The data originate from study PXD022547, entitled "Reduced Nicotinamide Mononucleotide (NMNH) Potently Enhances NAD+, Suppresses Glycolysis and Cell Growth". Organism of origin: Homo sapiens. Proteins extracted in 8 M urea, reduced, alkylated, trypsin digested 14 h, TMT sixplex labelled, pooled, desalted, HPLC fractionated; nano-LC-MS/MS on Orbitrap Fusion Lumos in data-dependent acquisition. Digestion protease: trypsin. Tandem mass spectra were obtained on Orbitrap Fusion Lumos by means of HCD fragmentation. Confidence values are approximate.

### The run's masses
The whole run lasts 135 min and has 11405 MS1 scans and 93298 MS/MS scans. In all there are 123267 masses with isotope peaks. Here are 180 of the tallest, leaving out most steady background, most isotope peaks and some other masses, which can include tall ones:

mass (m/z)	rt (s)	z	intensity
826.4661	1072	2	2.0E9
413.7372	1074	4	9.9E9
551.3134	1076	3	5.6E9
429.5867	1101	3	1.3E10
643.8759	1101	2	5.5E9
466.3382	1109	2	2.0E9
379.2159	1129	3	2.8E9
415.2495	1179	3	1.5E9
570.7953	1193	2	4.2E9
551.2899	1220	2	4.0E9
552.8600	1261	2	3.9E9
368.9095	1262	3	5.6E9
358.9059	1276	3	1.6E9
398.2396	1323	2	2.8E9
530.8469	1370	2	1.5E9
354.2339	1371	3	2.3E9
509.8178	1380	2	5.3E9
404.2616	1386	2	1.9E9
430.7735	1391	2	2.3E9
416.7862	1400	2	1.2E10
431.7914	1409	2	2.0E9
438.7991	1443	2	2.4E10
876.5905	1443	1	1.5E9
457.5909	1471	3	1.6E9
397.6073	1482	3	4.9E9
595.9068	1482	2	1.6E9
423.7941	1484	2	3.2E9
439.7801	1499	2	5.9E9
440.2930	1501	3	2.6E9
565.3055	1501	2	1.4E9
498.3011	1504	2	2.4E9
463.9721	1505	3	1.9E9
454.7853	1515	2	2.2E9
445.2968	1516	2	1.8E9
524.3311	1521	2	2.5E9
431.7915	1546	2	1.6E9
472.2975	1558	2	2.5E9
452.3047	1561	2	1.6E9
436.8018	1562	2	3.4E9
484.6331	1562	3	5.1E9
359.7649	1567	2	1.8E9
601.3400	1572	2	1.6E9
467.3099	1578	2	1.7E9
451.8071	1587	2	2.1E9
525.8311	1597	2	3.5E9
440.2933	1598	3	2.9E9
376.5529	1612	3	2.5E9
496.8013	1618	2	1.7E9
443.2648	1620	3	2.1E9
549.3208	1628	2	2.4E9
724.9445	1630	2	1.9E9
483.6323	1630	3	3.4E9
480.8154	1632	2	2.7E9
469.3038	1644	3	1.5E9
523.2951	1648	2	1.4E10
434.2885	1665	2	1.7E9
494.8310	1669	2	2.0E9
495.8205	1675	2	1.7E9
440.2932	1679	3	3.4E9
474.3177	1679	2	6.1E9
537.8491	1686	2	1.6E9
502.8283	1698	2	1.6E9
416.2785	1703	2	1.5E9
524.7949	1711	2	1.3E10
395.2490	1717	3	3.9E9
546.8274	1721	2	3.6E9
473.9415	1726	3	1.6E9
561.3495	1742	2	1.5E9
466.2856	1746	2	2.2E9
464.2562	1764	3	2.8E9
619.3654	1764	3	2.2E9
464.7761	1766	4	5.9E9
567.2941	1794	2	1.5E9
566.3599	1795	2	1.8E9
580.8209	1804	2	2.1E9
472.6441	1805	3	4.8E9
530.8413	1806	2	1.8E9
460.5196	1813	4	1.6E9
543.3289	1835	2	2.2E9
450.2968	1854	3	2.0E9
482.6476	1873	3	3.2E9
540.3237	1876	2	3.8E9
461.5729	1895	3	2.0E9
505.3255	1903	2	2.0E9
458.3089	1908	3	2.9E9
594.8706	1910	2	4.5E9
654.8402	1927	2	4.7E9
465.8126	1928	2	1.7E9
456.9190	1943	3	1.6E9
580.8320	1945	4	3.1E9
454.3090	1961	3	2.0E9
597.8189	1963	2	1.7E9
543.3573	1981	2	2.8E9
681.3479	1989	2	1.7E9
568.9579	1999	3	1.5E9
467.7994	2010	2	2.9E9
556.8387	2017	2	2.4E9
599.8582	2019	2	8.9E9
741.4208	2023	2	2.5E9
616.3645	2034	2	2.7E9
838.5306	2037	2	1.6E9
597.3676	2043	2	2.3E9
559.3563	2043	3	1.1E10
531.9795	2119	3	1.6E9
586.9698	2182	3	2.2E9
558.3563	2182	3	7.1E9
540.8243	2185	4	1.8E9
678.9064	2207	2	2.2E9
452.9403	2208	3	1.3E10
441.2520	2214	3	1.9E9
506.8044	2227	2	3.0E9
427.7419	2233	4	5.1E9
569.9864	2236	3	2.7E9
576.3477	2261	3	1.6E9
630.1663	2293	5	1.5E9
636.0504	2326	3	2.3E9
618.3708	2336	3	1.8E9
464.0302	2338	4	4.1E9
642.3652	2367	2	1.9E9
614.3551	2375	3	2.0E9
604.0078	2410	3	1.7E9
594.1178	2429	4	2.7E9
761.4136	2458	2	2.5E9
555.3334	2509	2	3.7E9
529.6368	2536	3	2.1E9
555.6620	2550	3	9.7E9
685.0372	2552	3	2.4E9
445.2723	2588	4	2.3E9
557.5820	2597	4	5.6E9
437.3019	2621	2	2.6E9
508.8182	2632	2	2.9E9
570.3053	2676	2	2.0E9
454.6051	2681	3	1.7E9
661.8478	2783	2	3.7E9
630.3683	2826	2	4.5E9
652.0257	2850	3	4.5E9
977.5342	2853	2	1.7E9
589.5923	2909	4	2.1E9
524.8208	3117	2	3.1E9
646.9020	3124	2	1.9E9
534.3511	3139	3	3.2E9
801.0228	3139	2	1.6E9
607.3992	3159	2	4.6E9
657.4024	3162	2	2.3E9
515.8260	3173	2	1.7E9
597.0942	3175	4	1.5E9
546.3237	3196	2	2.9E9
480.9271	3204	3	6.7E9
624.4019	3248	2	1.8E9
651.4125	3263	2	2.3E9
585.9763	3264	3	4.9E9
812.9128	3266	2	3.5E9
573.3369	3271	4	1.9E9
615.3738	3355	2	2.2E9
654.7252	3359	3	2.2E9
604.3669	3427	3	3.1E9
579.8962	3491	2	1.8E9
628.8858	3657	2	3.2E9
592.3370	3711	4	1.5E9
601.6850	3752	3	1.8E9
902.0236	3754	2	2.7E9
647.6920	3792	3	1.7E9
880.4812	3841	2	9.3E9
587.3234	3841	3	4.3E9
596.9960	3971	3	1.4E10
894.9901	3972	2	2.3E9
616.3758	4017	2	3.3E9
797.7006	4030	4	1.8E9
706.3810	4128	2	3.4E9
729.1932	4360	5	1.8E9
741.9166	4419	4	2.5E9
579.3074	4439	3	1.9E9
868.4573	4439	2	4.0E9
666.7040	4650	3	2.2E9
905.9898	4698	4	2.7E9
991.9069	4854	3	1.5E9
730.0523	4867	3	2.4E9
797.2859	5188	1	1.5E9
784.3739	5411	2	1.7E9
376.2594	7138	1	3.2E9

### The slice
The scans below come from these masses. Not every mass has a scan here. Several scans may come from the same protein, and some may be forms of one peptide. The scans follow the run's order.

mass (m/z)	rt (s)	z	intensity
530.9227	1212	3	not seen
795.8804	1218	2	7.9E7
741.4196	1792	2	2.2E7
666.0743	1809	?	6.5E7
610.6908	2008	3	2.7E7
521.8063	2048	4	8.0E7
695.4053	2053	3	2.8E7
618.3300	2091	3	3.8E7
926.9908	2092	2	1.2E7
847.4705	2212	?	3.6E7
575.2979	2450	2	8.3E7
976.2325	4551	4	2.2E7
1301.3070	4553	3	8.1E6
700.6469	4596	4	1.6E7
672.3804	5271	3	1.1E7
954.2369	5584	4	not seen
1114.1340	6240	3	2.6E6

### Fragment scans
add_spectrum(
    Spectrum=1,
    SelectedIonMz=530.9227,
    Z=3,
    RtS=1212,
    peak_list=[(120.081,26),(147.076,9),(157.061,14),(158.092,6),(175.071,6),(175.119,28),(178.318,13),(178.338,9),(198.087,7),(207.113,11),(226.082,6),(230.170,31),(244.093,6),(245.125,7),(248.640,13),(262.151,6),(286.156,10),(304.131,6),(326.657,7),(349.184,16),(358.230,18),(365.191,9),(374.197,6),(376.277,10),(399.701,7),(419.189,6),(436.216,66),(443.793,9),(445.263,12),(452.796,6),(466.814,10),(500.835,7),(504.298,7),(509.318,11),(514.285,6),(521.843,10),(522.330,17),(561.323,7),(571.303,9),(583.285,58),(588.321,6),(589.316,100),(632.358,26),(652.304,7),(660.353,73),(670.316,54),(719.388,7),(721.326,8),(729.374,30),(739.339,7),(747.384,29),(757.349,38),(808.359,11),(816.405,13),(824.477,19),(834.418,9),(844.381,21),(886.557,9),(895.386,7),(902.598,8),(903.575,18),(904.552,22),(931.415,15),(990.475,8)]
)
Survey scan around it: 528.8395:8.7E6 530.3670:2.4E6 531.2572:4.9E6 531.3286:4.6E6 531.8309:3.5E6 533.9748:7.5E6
Candidate: [+229.1629]-QSSGASSSSFSSSR
Conf.: 99%
Alternatives: none close
Assignments:
- 120.081: imm(F)
- 147.076: int(SS-CO)
- 157.061: int(SS-H2O)
- 158.092: y1-NH3
- 175.071: int(SS)
- 175.119: y1
- 230.170: tag ion
- 245.125: y2-NH3
- 262.151: y2
- 326.657: y6-H2O++
- 349.184: y3
- 358.230: b1
- 419.189: y4-NH3
- 436.216: y4
- 445.263: b2
- 504.298: a3
- 514.285: b3-H2O
- 561.323: a4
- 571.303: b4-H2O
- 583.285: y5
- 589.316: b4
- 632.358: a5
- 652.304: y6-H2O
- 660.353: b5
- 670.316: y6
- 719.388: a6
- 729.374: b6-H2O
- 739.339: y7-H2O
- 747.384: b6
- 757.349: y7
- 816.405: b7-H2O
- 834.418: b7
- 844.381: y8
- 931.415: y9
- 990.475: b9-H2O

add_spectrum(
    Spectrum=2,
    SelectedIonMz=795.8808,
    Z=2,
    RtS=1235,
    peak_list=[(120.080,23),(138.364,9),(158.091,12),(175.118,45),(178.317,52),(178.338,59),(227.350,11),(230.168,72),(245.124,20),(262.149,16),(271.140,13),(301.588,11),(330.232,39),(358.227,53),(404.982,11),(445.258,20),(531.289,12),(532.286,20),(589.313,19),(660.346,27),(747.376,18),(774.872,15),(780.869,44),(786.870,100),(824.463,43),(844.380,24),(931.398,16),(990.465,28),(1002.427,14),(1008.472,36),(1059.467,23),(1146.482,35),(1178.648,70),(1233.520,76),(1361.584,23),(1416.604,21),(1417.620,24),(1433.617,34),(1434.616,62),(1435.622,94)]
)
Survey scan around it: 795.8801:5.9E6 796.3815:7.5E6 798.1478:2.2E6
The same neutral mass as scan 1, in a different charge state and at about the same time. Recurring here: that scan's b2, b4, b5, b6, y1, y2, y8 and y9.
Candidate: [+229.1629]-QSSGASSSSFSSSR
Conf.: 99%
Alternatives: none close
Assignments:
- 120.080: imm(F)
- 158.091: y1-NH3
- 175.118: y1
- 230.168: tag ion
- 245.124: y2-NH3
- 262.149: y2
- 330.232: a1
- 358.227: b1
- 445.258: b2
- 532.286: b3
- 589.313: b4
- 660.346: b5
- 747.376: b6
- 786.870: precursor-H2O++
- 844.380: y8
- 931.398: y9
- 990.465: b9-H2O
- 1002.427: y10
- 1008.472: b9
- 1059.467: y11
- 1146.482: y12
- 1233.520: y13

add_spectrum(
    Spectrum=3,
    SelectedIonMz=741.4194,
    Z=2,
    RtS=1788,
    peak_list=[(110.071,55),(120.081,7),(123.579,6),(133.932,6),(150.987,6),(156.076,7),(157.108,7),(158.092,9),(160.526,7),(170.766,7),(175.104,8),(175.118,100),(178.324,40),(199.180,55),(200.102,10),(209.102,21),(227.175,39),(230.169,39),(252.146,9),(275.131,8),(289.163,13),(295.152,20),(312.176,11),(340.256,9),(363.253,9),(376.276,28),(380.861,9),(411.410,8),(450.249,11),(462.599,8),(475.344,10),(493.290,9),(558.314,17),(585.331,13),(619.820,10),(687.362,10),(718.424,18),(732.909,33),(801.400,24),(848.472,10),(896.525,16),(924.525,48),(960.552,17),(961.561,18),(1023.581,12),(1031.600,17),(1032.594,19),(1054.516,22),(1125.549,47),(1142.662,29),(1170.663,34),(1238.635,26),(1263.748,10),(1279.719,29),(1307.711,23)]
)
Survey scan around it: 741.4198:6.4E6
Candidate: ILLANRNEVFHR
Conf.: 99%
Alternatives: none close
Assignments:
- 110.071: imm(H)
- 120.081: imm(F)
- 157.108: y1-H2O
- 158.092: y1-NH3
- 175.118: y1
- 199.180: a2
- 227.175: b2
- 295.152: y2-NH3
- 312.176: y2
- 340.256: b3
- 558.314: y4
- 619.820: y10-NH3++
- 687.362: y5
- 732.909: precursor-NH3++
- 801.400: y6
- 896.525: a8
- 924.525: b8
- 1023.581: b9
- 1054.516: y8-NH3
- 1125.549: y9-NH3
- 1142.662: a10
- 1170.663: b10
- 1238.635: y10-NH3
- 1279.719: a11
- 1307.711: b11

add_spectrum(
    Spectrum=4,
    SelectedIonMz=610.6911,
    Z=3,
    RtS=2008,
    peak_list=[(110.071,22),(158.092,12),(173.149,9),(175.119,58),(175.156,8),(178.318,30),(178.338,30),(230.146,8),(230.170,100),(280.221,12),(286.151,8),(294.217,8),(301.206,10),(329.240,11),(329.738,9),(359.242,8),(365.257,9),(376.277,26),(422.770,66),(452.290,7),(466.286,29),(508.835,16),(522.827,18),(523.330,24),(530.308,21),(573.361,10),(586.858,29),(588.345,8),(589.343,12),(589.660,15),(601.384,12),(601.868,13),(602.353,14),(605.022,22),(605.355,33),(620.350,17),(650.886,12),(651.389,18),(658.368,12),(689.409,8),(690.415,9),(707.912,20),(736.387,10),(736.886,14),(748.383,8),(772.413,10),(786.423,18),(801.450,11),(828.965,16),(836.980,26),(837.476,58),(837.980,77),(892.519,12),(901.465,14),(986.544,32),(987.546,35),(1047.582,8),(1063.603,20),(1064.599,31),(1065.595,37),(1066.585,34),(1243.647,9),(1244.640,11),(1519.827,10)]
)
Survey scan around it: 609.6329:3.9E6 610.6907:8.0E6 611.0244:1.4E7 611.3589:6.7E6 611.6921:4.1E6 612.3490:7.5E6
Candidate: [+229.1629]-K[+229.1629]AADSLQQNLQR
Conf.: 99%
Alternatives: none close
Assignments:
- 158.092: y1-NH3
- 175.119: y1
- 230.170: tag ion
- 286.151: y2-NH3
- 294.217: b1++
- 329.738: b2++
- 365.257: b3++
- 422.770: b4++
- 466.286: b5++
- 522.827: b6++
- 530.308: y4
- 586.858: b7++
- 605.022: precursor-NH3+++
- 605.355: precursor-NH3+++ 13C
- 650.886: b8++
- 651.389: b8++ 13C
- 658.368: y5
- 707.912: b9++
- 786.423: y6
- 986.544: y8
- 987.546: y8 13C
- 1243.647: y11
- 1244.640: y11 13C

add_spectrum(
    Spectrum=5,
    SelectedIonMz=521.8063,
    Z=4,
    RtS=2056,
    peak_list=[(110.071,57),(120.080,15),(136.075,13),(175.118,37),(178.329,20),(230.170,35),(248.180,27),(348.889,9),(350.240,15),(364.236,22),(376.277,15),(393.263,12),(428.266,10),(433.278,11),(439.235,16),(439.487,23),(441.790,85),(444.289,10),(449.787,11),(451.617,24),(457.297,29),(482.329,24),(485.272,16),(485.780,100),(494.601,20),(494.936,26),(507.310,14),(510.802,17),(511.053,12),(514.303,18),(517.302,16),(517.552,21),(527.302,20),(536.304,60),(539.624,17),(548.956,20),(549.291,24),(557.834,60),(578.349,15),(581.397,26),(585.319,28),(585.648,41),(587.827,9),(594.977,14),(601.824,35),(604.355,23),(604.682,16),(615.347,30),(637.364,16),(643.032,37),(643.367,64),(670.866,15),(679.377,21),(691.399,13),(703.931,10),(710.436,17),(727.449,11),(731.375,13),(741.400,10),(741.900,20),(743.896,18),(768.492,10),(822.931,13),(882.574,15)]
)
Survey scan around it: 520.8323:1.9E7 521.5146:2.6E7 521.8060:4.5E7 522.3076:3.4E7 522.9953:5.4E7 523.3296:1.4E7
Candidate: [+229.1629]-RIVEQDTMPPK[+229.1629]GVR
Conf.: 99%
Alternatives: none close
Assignments:
- 175.118: y1
- 230.170: tag ion
- 364.236: b4++
- 393.263: y5++
- 428.266: b5++
- 433.278: y6-NH3++
- 441.790: y6++
- 482.329: b2-NH3
- 485.780: b6++
- 507.310: y7++
- 517.302: precursor-H2O++++
- 517.552: precursor-NH3++++
- 527.302: b7-H2O++
- 536.304: b7++
- 557.834: y8++
- 581.397: b3-NH3
- 601.824: b8++
- 615.347: y9++
- 637.364: b13+++
- 670.866: y10-NH3++
- 679.377: y10++
- 710.436: b4-NH3
- 743.896: y11++
- 768.492: y5-NH3
- 882.574: y6

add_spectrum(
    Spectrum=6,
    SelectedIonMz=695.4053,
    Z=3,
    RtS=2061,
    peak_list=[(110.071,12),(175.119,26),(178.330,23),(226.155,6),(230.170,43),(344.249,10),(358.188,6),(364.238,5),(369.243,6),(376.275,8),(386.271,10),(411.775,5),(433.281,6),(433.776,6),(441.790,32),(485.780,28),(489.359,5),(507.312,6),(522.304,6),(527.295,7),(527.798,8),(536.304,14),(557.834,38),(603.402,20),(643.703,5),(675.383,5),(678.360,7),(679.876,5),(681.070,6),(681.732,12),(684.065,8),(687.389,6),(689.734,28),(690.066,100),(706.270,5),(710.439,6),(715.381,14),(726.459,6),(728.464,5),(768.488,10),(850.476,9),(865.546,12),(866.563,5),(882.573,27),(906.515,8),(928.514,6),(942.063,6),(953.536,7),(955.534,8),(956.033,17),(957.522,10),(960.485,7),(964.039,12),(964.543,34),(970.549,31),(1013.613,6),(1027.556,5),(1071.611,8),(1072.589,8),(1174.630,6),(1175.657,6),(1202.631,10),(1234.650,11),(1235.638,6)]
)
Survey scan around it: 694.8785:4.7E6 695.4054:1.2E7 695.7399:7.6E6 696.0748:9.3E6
Same neutral mass as scan 5, in a different charge state and at about the same time. Shared peaks include that scan's b4++, b6++, b7++, y1, y6, y6++, y7++ and y8++.
Candidate: [+229.1629]-RIVEQDTMPPK[+229.1629]GVR
Conf.: 90%
Alternatives: none close
Assignments:
- 175.119: y1
- 230.170: tag ion
- 364.238: b4++
- 386.271: b1
- 433.281: y6-NH3++
- 441.790: y6++
- 485.780: b6++
- 507.312: y7++
- 527.295: b7-H2O++
- 527.798: b7-NH3++
- 536.304: b7++
- 557.834: y8++
- 689.734: precursor-NH3+++
- 710.439: b4-NH3
- 768.488: y5-NH3
- 865.546: y6-NH3
- 882.573: y6
- 953.536: b6-NH3
- 970.549: b6
- 1013.613: y7
- 1071.611: b7
- 1202.631: b8

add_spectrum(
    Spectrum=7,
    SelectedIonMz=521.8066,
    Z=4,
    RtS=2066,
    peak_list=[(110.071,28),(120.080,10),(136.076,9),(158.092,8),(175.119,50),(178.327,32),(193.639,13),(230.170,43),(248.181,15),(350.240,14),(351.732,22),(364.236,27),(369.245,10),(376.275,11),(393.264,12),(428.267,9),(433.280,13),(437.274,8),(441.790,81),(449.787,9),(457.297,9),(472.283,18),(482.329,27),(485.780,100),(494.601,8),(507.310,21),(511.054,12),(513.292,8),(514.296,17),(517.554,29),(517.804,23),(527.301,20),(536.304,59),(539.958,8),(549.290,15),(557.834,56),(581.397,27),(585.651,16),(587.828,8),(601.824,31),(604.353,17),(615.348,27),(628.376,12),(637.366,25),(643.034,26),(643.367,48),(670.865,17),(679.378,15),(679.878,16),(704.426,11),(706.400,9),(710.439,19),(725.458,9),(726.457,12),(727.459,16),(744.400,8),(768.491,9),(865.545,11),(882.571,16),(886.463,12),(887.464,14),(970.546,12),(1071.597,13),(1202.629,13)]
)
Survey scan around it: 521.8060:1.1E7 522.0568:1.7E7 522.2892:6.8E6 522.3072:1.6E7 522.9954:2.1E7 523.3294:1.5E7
The same precursor as scan 5 and at about the same time. Shared peaks include that scan's y1, y5++, y6, y6++, y7++, y8++, y9++ and y10++.
Candidate: [+229.1629]-RIVEQDTMPPK[+229.1629]GVR
Conf.: 99%
Alternatives: none close
Assignments:
- 158.092: y1-NH3
- 175.119: y1
- 193.639: b1++
- 230.170: tag ion
- 364.236: b4++
- 393.264: y5++
- 428.267: b5++
- 433.280: y6-NH3++
- 441.790: y6++
- 482.329: b2-NH3
- 485.780: b6++
- 507.310: y7++
- 517.554: precursor-NH3++++
- 517.804: precursor-NH3++++ 13C
- 527.301: b7-H2O++
- 536.304: b7++
- 557.834: y8++
- 581.397: b3-NH3
- 601.824: b8++
- 604.353: b12+++
- 615.348: y9++
- 637.366: b13+++
- 670.865: y10-NH3++
- 679.378: y10++
- 679.878: y10++ 13C
- 710.439: b4-NH3
- 727.459: b4
- 768.491: y5-NH3
- 865.545: y6-NH3
- 882.571: y6
- 970.546: b6
- 1071.597: b7
- 1202.629: b8

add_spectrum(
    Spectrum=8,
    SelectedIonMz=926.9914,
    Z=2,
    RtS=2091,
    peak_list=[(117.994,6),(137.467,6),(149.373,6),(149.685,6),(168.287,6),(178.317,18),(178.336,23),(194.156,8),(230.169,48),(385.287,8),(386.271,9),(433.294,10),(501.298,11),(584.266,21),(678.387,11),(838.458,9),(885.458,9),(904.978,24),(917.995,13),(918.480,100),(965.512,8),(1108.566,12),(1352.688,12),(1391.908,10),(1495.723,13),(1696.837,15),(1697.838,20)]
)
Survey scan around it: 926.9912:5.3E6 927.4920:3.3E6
Candidate: [+229.1629]-RDLMAC[+57.0215]AQTGSGK[+229.1629]
Conf.: 90%
Alternatives: none close
Assignments:
- 230.169: tag ion
- 386.271: b1
- 433.294: y2
- 501.298: b2
- 678.387: y5
- 917.995: precursor-H2O++
- 918.480: precursor-NH3++
- 1108.566: y9
- 1352.688: y11

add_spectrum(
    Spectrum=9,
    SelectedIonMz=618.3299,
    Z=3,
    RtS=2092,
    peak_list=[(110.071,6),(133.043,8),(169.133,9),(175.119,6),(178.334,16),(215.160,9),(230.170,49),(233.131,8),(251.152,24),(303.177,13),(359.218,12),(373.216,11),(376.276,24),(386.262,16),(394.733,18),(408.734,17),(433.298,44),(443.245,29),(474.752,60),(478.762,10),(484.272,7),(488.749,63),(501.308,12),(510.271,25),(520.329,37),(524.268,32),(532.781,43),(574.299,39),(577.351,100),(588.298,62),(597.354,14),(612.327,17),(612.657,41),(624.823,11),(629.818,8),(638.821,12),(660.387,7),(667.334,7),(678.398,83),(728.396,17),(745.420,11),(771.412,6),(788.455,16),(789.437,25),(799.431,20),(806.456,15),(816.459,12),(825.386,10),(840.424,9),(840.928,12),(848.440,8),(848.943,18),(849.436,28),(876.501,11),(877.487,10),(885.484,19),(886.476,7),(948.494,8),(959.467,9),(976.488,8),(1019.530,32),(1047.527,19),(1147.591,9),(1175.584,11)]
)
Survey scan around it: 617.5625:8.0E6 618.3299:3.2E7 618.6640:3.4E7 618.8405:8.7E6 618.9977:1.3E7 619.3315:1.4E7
Candidate: [+229.1629]-RDLMAC[+57.0215]AQTGSGK[+229.1629]
Conf.: 99%
Alternatives: none close
Assignments:
- 133.043: imm(C(cam))
- 230.170: tag ion
- 251.152: b2++
- 373.216: b4++
- 376.276: y1
- 408.734: b5++
- 433.298: y2
- 484.272: b2-NH3
- 488.749: b6++
- 520.329: y3
- 524.268: b7++
- 577.351: y4
- 588.298: b8++
- 597.354: b3-NH3
- 612.327: precursor-H2O+++
- 612.657: precursor-NH3+++
- 629.818: b9-H2O++
- 638.821: b9++
- 660.387: y5-H2O
- 667.334: b10++
- 678.398: y5
- 728.396: b4-NH3
- 745.420: b4
- 789.437: y6-NH3
- 799.431: b5-NH3
- 806.456: y6
- 816.459: b5
- 877.487: y7
- 948.494: a6
- 959.467: b6-NH3
- 976.488: b6
- 1019.530: a7
- 1047.527: b7
- 1147.591: a8
- 1175.584: b8

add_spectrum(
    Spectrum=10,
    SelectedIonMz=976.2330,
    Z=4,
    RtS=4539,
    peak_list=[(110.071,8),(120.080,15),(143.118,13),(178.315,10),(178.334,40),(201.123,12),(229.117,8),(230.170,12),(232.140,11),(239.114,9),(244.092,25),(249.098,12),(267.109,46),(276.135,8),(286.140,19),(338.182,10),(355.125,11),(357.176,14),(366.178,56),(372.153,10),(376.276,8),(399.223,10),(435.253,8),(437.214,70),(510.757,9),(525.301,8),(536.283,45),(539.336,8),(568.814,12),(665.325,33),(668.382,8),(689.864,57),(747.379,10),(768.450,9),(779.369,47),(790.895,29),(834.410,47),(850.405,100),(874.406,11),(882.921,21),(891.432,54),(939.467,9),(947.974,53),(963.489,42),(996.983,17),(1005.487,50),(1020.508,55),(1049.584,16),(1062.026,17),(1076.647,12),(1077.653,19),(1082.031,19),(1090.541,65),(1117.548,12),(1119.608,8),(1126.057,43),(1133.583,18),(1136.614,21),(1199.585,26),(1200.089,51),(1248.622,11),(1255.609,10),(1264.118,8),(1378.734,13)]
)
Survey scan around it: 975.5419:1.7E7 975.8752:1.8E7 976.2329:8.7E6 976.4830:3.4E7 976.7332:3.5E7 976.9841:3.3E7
Candidate: [+42.0106]-SHVAVENALGLDQQFAGLDLNSSDNQSGGSTASK[+229.1629]GR
Conf.: 99%
Alternatives: none close
Assignments:
- 110.071: imm(H)
- 120.080: imm(F)
- 201.123: int(VE-CO)
- 229.117: int(VE)
- 230.170: tag ion
- 232.140: y2
- 239.114: a2
- 244.092: int(EN)
- 249.098: b2-H2O
- 267.109: b2
- 276.135: int(QF)
- 286.140: int(GLD)
- 338.182: a3
- 357.176: int(LDQ)
- 366.178: b3
- 372.153: int(DQQ)
- 399.223: int(VAVE)
- 437.214: b4
- 510.757: b10++
- 525.301: y9++
- 536.283: b5
- 568.814: y10++
- 665.325: b6
- 689.864: y12++
- 747.379: y13++
- 779.369: b7
- 790.895: y14++
- 834.410: y15++
- 850.405: b8
- 882.921: y16-NH3++
- 891.432: y16++
- 939.467: y17-NH3++
- 947.974: y17++
- 963.489: b9
- 996.983: y18-NH3++
- 1005.487: y18++
- 1020.508: b10
- 1049.584: y9
- 1062.026: y19++
- 1082.031: y20-NH3++
- 1090.541: y20++
- 1117.548: y21-NH3++
- 1126.057: y21++
- 1136.614: y10
- 1199.585: y22++
- 1200.089: y22++ 13C
- 1248.622: b12
- 1378.734: y12

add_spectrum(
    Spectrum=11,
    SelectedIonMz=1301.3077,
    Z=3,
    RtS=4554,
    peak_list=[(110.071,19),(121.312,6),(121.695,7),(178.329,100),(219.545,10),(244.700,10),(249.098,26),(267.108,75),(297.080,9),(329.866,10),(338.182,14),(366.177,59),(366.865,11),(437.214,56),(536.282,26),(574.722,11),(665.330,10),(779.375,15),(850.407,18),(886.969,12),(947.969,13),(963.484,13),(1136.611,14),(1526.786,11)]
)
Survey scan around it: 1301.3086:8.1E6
Same neutral mass as scan 10, at another charge and at about the same time. The peaks in common include scan 10's b4, b5, b6, b7, b8, b9, y10 and y17++.
Candidate: [+42.0106]-SHVAVENALGLDQQFAGLDLNSSDNQSGGSTASK[+229.1629]GR
Conf.: 90%
Alternatives: none close
Assignments:
- 110.071: imm(H)
- 249.098: b2-H2O
- 267.108: b2
- 338.182: a3
- 366.177: b3
- 437.214: b4
- 536.282: b5
- 665.330: b6
- 779.375: b7
- 850.407: b8
- 947.969: y17++
- 963.484: b9
- 1136.611: y10
- 1526.786: y28++

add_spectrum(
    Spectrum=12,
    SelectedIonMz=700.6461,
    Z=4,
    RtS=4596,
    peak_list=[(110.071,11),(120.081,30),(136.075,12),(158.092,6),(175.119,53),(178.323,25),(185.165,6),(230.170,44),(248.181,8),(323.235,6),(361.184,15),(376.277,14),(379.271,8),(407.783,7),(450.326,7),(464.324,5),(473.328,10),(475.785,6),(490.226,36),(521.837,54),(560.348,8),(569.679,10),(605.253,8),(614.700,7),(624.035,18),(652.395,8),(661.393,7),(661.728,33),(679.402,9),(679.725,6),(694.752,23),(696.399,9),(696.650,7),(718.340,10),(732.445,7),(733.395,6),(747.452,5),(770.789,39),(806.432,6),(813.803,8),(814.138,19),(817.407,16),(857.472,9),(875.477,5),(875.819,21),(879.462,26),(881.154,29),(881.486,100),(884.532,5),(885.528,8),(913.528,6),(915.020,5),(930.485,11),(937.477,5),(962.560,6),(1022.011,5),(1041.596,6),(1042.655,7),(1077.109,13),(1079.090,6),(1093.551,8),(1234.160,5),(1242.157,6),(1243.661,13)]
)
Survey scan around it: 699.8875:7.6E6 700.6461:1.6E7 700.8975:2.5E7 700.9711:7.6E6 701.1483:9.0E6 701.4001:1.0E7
Candidate: [+229.1629]-GK[+229.1629]IGLDFC[+57.0215]K[+229.1629]YLVLDEADR
Conf.: 99%
Alternatives: none close
Assignments:
- 120.081: imm(F)
- 136.075: imm(Y)
- 158.092: y1-NH3
- 175.119: y1
- 230.170: tag ion
- 361.184: y3
- 379.271: b3++
- 407.783: b4++
- 464.324: b5++
- 490.226: y4
- 521.837: b6++
- 569.679: b9+++
- 605.253: y5
- 624.035: b10+++
- 661.728: b11+++
- 694.752: b12+++
- 696.399: precursor-NH3++++
- 696.650: precursor-NH3++++ 13C
- 718.340: y6
- 732.445: b13+++
- 770.789: b14+++
- 813.803: b15+++
- 814.138: b15+++ 13C
- 817.407: y7
- 875.819: b17+++
- 879.462: y12++
- 930.485: y8
- 1042.655: b6
- 1093.551: y9

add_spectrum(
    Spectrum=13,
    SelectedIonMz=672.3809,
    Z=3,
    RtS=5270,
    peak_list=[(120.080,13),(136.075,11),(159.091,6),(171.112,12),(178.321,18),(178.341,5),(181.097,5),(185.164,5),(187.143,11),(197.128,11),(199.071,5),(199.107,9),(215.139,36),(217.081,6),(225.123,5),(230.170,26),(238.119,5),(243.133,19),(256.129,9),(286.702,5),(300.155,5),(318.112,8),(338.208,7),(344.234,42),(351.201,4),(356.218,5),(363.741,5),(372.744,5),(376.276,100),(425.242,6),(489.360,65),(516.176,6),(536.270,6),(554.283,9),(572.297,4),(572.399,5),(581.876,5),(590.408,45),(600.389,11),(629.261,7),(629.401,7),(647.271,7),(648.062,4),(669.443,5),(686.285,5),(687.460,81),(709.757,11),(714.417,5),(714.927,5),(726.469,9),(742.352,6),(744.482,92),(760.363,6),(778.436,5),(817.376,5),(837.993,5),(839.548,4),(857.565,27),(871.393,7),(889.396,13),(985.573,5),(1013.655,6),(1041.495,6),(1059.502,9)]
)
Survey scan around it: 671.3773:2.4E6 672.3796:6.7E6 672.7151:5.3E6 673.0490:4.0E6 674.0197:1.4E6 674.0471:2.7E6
Candidate: EIISEMGELGVLGPTIK[+229.1629]
Conf.: 99%
Alternatives: none close
Assignments:
- 171.112: int(LG)
- 181.097: int(PT-H2O)
- 199.071: int(SE-H2O)
- 199.107: int(PT)
- 215.139: a2
- 217.081: int(SE)
- 225.123: b2-H2O
- 230.170: tag ion
- 238.119: int(GPT-H2O)
- 243.133: b2
- 256.129: int(GPT)
- 286.702: y3-H2O++
- 300.155: int(GEL)
- 318.112: int(EMG)
- 338.208: b3-H2O
- 344.234: y4++
- 356.218: b3
- 363.741: y5-H2O++
- 372.744: y5++
- 376.276: y1
- 425.242: b4-H2O
- 489.360: y2
- 554.283: b5-H2O
- 572.297: b5
- 572.399: y3-H2O
- 590.408: y3
- 687.460: y4
- 726.469: y5-H2O
- 744.482: y5
- 778.436: y13-NH3++
- 839.548: y6-H2O
- 857.565: y6
- 871.393: b8-H2O
- 889.396: b8
- 1013.655: y8
- 1041.495: b10-H2O
- 1059.502: b10

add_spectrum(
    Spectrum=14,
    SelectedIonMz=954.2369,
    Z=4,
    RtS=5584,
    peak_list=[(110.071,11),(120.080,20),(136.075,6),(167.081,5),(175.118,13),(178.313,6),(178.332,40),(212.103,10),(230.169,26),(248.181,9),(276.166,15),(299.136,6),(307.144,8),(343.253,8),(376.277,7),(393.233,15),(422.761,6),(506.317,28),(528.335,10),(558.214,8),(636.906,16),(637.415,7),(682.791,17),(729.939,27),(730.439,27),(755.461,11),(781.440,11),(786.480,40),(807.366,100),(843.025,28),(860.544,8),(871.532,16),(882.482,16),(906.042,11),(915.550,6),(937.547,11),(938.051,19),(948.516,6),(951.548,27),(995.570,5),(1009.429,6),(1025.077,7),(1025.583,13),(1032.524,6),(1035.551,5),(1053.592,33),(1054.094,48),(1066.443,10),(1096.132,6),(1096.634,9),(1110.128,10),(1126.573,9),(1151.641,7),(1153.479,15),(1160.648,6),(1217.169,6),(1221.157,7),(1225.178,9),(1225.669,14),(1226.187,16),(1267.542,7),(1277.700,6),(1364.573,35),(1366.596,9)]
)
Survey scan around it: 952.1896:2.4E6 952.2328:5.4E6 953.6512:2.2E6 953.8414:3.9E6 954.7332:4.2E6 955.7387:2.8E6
Candidate: [+229.1629]-YLPQLAK[+229.1629]GELLGC[+57.0215]FGLTEPNSGSDPSSMETR with an M+1 precursor
Conf.: 99%
Alternatives: none close
Assignments:
- 120.080: imm(F)
- 136.075: imm(Y)
- 175.118: y1
- 212.103: int(PN)
- 230.169: tag ion
- 276.166: y2
- 299.136: int(PNS)
- 393.233: b1
- 506.317: b2
- 558.214: int(PNSGSD)
- 636.906: b7++
- 682.791: y13++
- 729.939: b9++
- 730.439: b9++ 13C
- 786.480: b10++
- 807.366: y7
- 843.025: b11++
- 871.532: b12++
- 915.550: b6
- 951.548: b13++
- 1009.429: y9
- 1025.077: b14++
- 1025.583: b14++ 13C
- 1053.592: b15++
- 1054.094: b15++ 13C
- 1066.443: y10
- 1110.128: b16++
- 1153.479: y11
- 1225.178: b18++
- 1364.573: y13

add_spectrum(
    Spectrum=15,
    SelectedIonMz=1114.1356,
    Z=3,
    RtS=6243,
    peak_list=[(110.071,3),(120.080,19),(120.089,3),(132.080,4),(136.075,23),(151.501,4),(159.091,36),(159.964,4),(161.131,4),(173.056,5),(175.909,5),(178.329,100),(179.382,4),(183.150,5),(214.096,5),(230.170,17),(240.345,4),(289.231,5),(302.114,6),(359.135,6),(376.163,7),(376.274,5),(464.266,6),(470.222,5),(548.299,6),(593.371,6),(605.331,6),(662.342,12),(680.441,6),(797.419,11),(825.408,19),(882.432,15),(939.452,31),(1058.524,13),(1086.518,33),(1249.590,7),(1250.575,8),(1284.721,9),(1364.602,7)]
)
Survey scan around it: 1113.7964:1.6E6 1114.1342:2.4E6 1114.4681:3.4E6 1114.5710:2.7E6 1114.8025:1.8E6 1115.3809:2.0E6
Candidate: [+229.1629]-GFGGGGYGGFYN[+0.9840]SDGYGGNYNSQGVDWWGN with an M+1 precursor
Conf.: 55%
Alternatives: [+229.1629]-GFGGGGYGGFYNSDGYGGN[+0.9840]YNSQGVDWWGN with an M+1 precursor (15%); [+229.1629]-GFGGGGYGGFYNSDGYGGNYN[+0.9840]SQGVDWWGN with an M+1 precursor (10%)
Assignments for the leading candidate:
- 120.080: imm(F)
- 136.075: imm(Y)
- 159.091: imm(W)
- 173.056: y2-NH3
- 230.170: tag ion
- 302.114: int(DW)
- 359.135: y3-NH3
- 376.163: y3
- 548.299: b4
- 605.331: b5
- 662.342: b6
- 797.419: a7
- 825.408: b7
- 882.432: b8
- 939.452: b9
- 1058.524: a10
- 1086.518: b10
- 1249.590: b11
- 1364.602: b12

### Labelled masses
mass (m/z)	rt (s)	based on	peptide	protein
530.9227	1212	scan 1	[+229.1629]-QSSGASSSSFSSSR	DDX3X
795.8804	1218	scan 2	[+229.1629]-QSSGASSSSFSSSR	DDX3X
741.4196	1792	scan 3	ILLANRNEVFHR	GCDH
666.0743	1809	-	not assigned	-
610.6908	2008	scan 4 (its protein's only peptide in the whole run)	[+229.1629]-K[+229.1629]AADSLQQNLQR	KNOP1 (rests on one peptide)
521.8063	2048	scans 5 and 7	[+229.1629]-RIVEQDTMPPK[+229.1629]GVR	DDX3X (or a close relative)
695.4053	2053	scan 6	[+229.1629]-RIVEQDTMPPK[+229.1629]GVR	DDX3X (or a close relative)
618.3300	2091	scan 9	[+229.1629]-RDLMAC[+57.0215]AQTGSGK[+229.1629]	DDX3X (or a close relative)
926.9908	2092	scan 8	[+229.1629]-RDLMAC[+57.0215]AQTGSGK[+229.1629]	DDX3X (or a close relative)
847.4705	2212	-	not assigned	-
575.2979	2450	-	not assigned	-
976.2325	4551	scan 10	[+42.0106]-SHVAVENALGLDQQFAGLDLNSSDNQSGGSTASK[+229.1629]GR	DDX3X
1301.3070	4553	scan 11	[+42.0106]-SHVAVENALGLDQQFAGLDLNSSDNQSGGSTASK[+229.1629]GR	DDX3X
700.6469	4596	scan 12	[+229.1629]-GK[+229.1629]IGLDFC[+57.0215]K[+229.1629]YLVLDEADR	DDX3X (or a close relative)
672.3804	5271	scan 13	EIISEMGELGVLGPTIK[+229.1629]	GCDH
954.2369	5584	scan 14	[+229.1629]-YLPQLAK[+229.1629]GELLGC[+57.0215]FGLTEPNSGSDPSSMETR with an M+1 precursor	GCDH
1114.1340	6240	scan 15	[+229.1629]-GFGGGGYGGFYN[+0.9840]SDGYGGNYNSQGVDWWGN with an M+1 precursor (uncertain)	DDX3X (or a close relative)

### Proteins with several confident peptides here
- Scans 1, 2, 5, 6, 7, 8, 9, 10, 11, 12 and 15: 6 peptides of ATP-dependent RNA helicase DDX3X (DDX3X, O00571). These scans cover residues 2-37, 218-230, 334-351, 363-376, 604-617 and 633-662 of its 662 residues. 4 of the peptides could also come from a close relative.
- Scans 3, 13 and 14: 3 peptides of Glutaryl-CoA dehydrogenase, mitochondrial (GCDH, Q92947). These scans cover residues 83-111 and 164-194 of its 438 residues.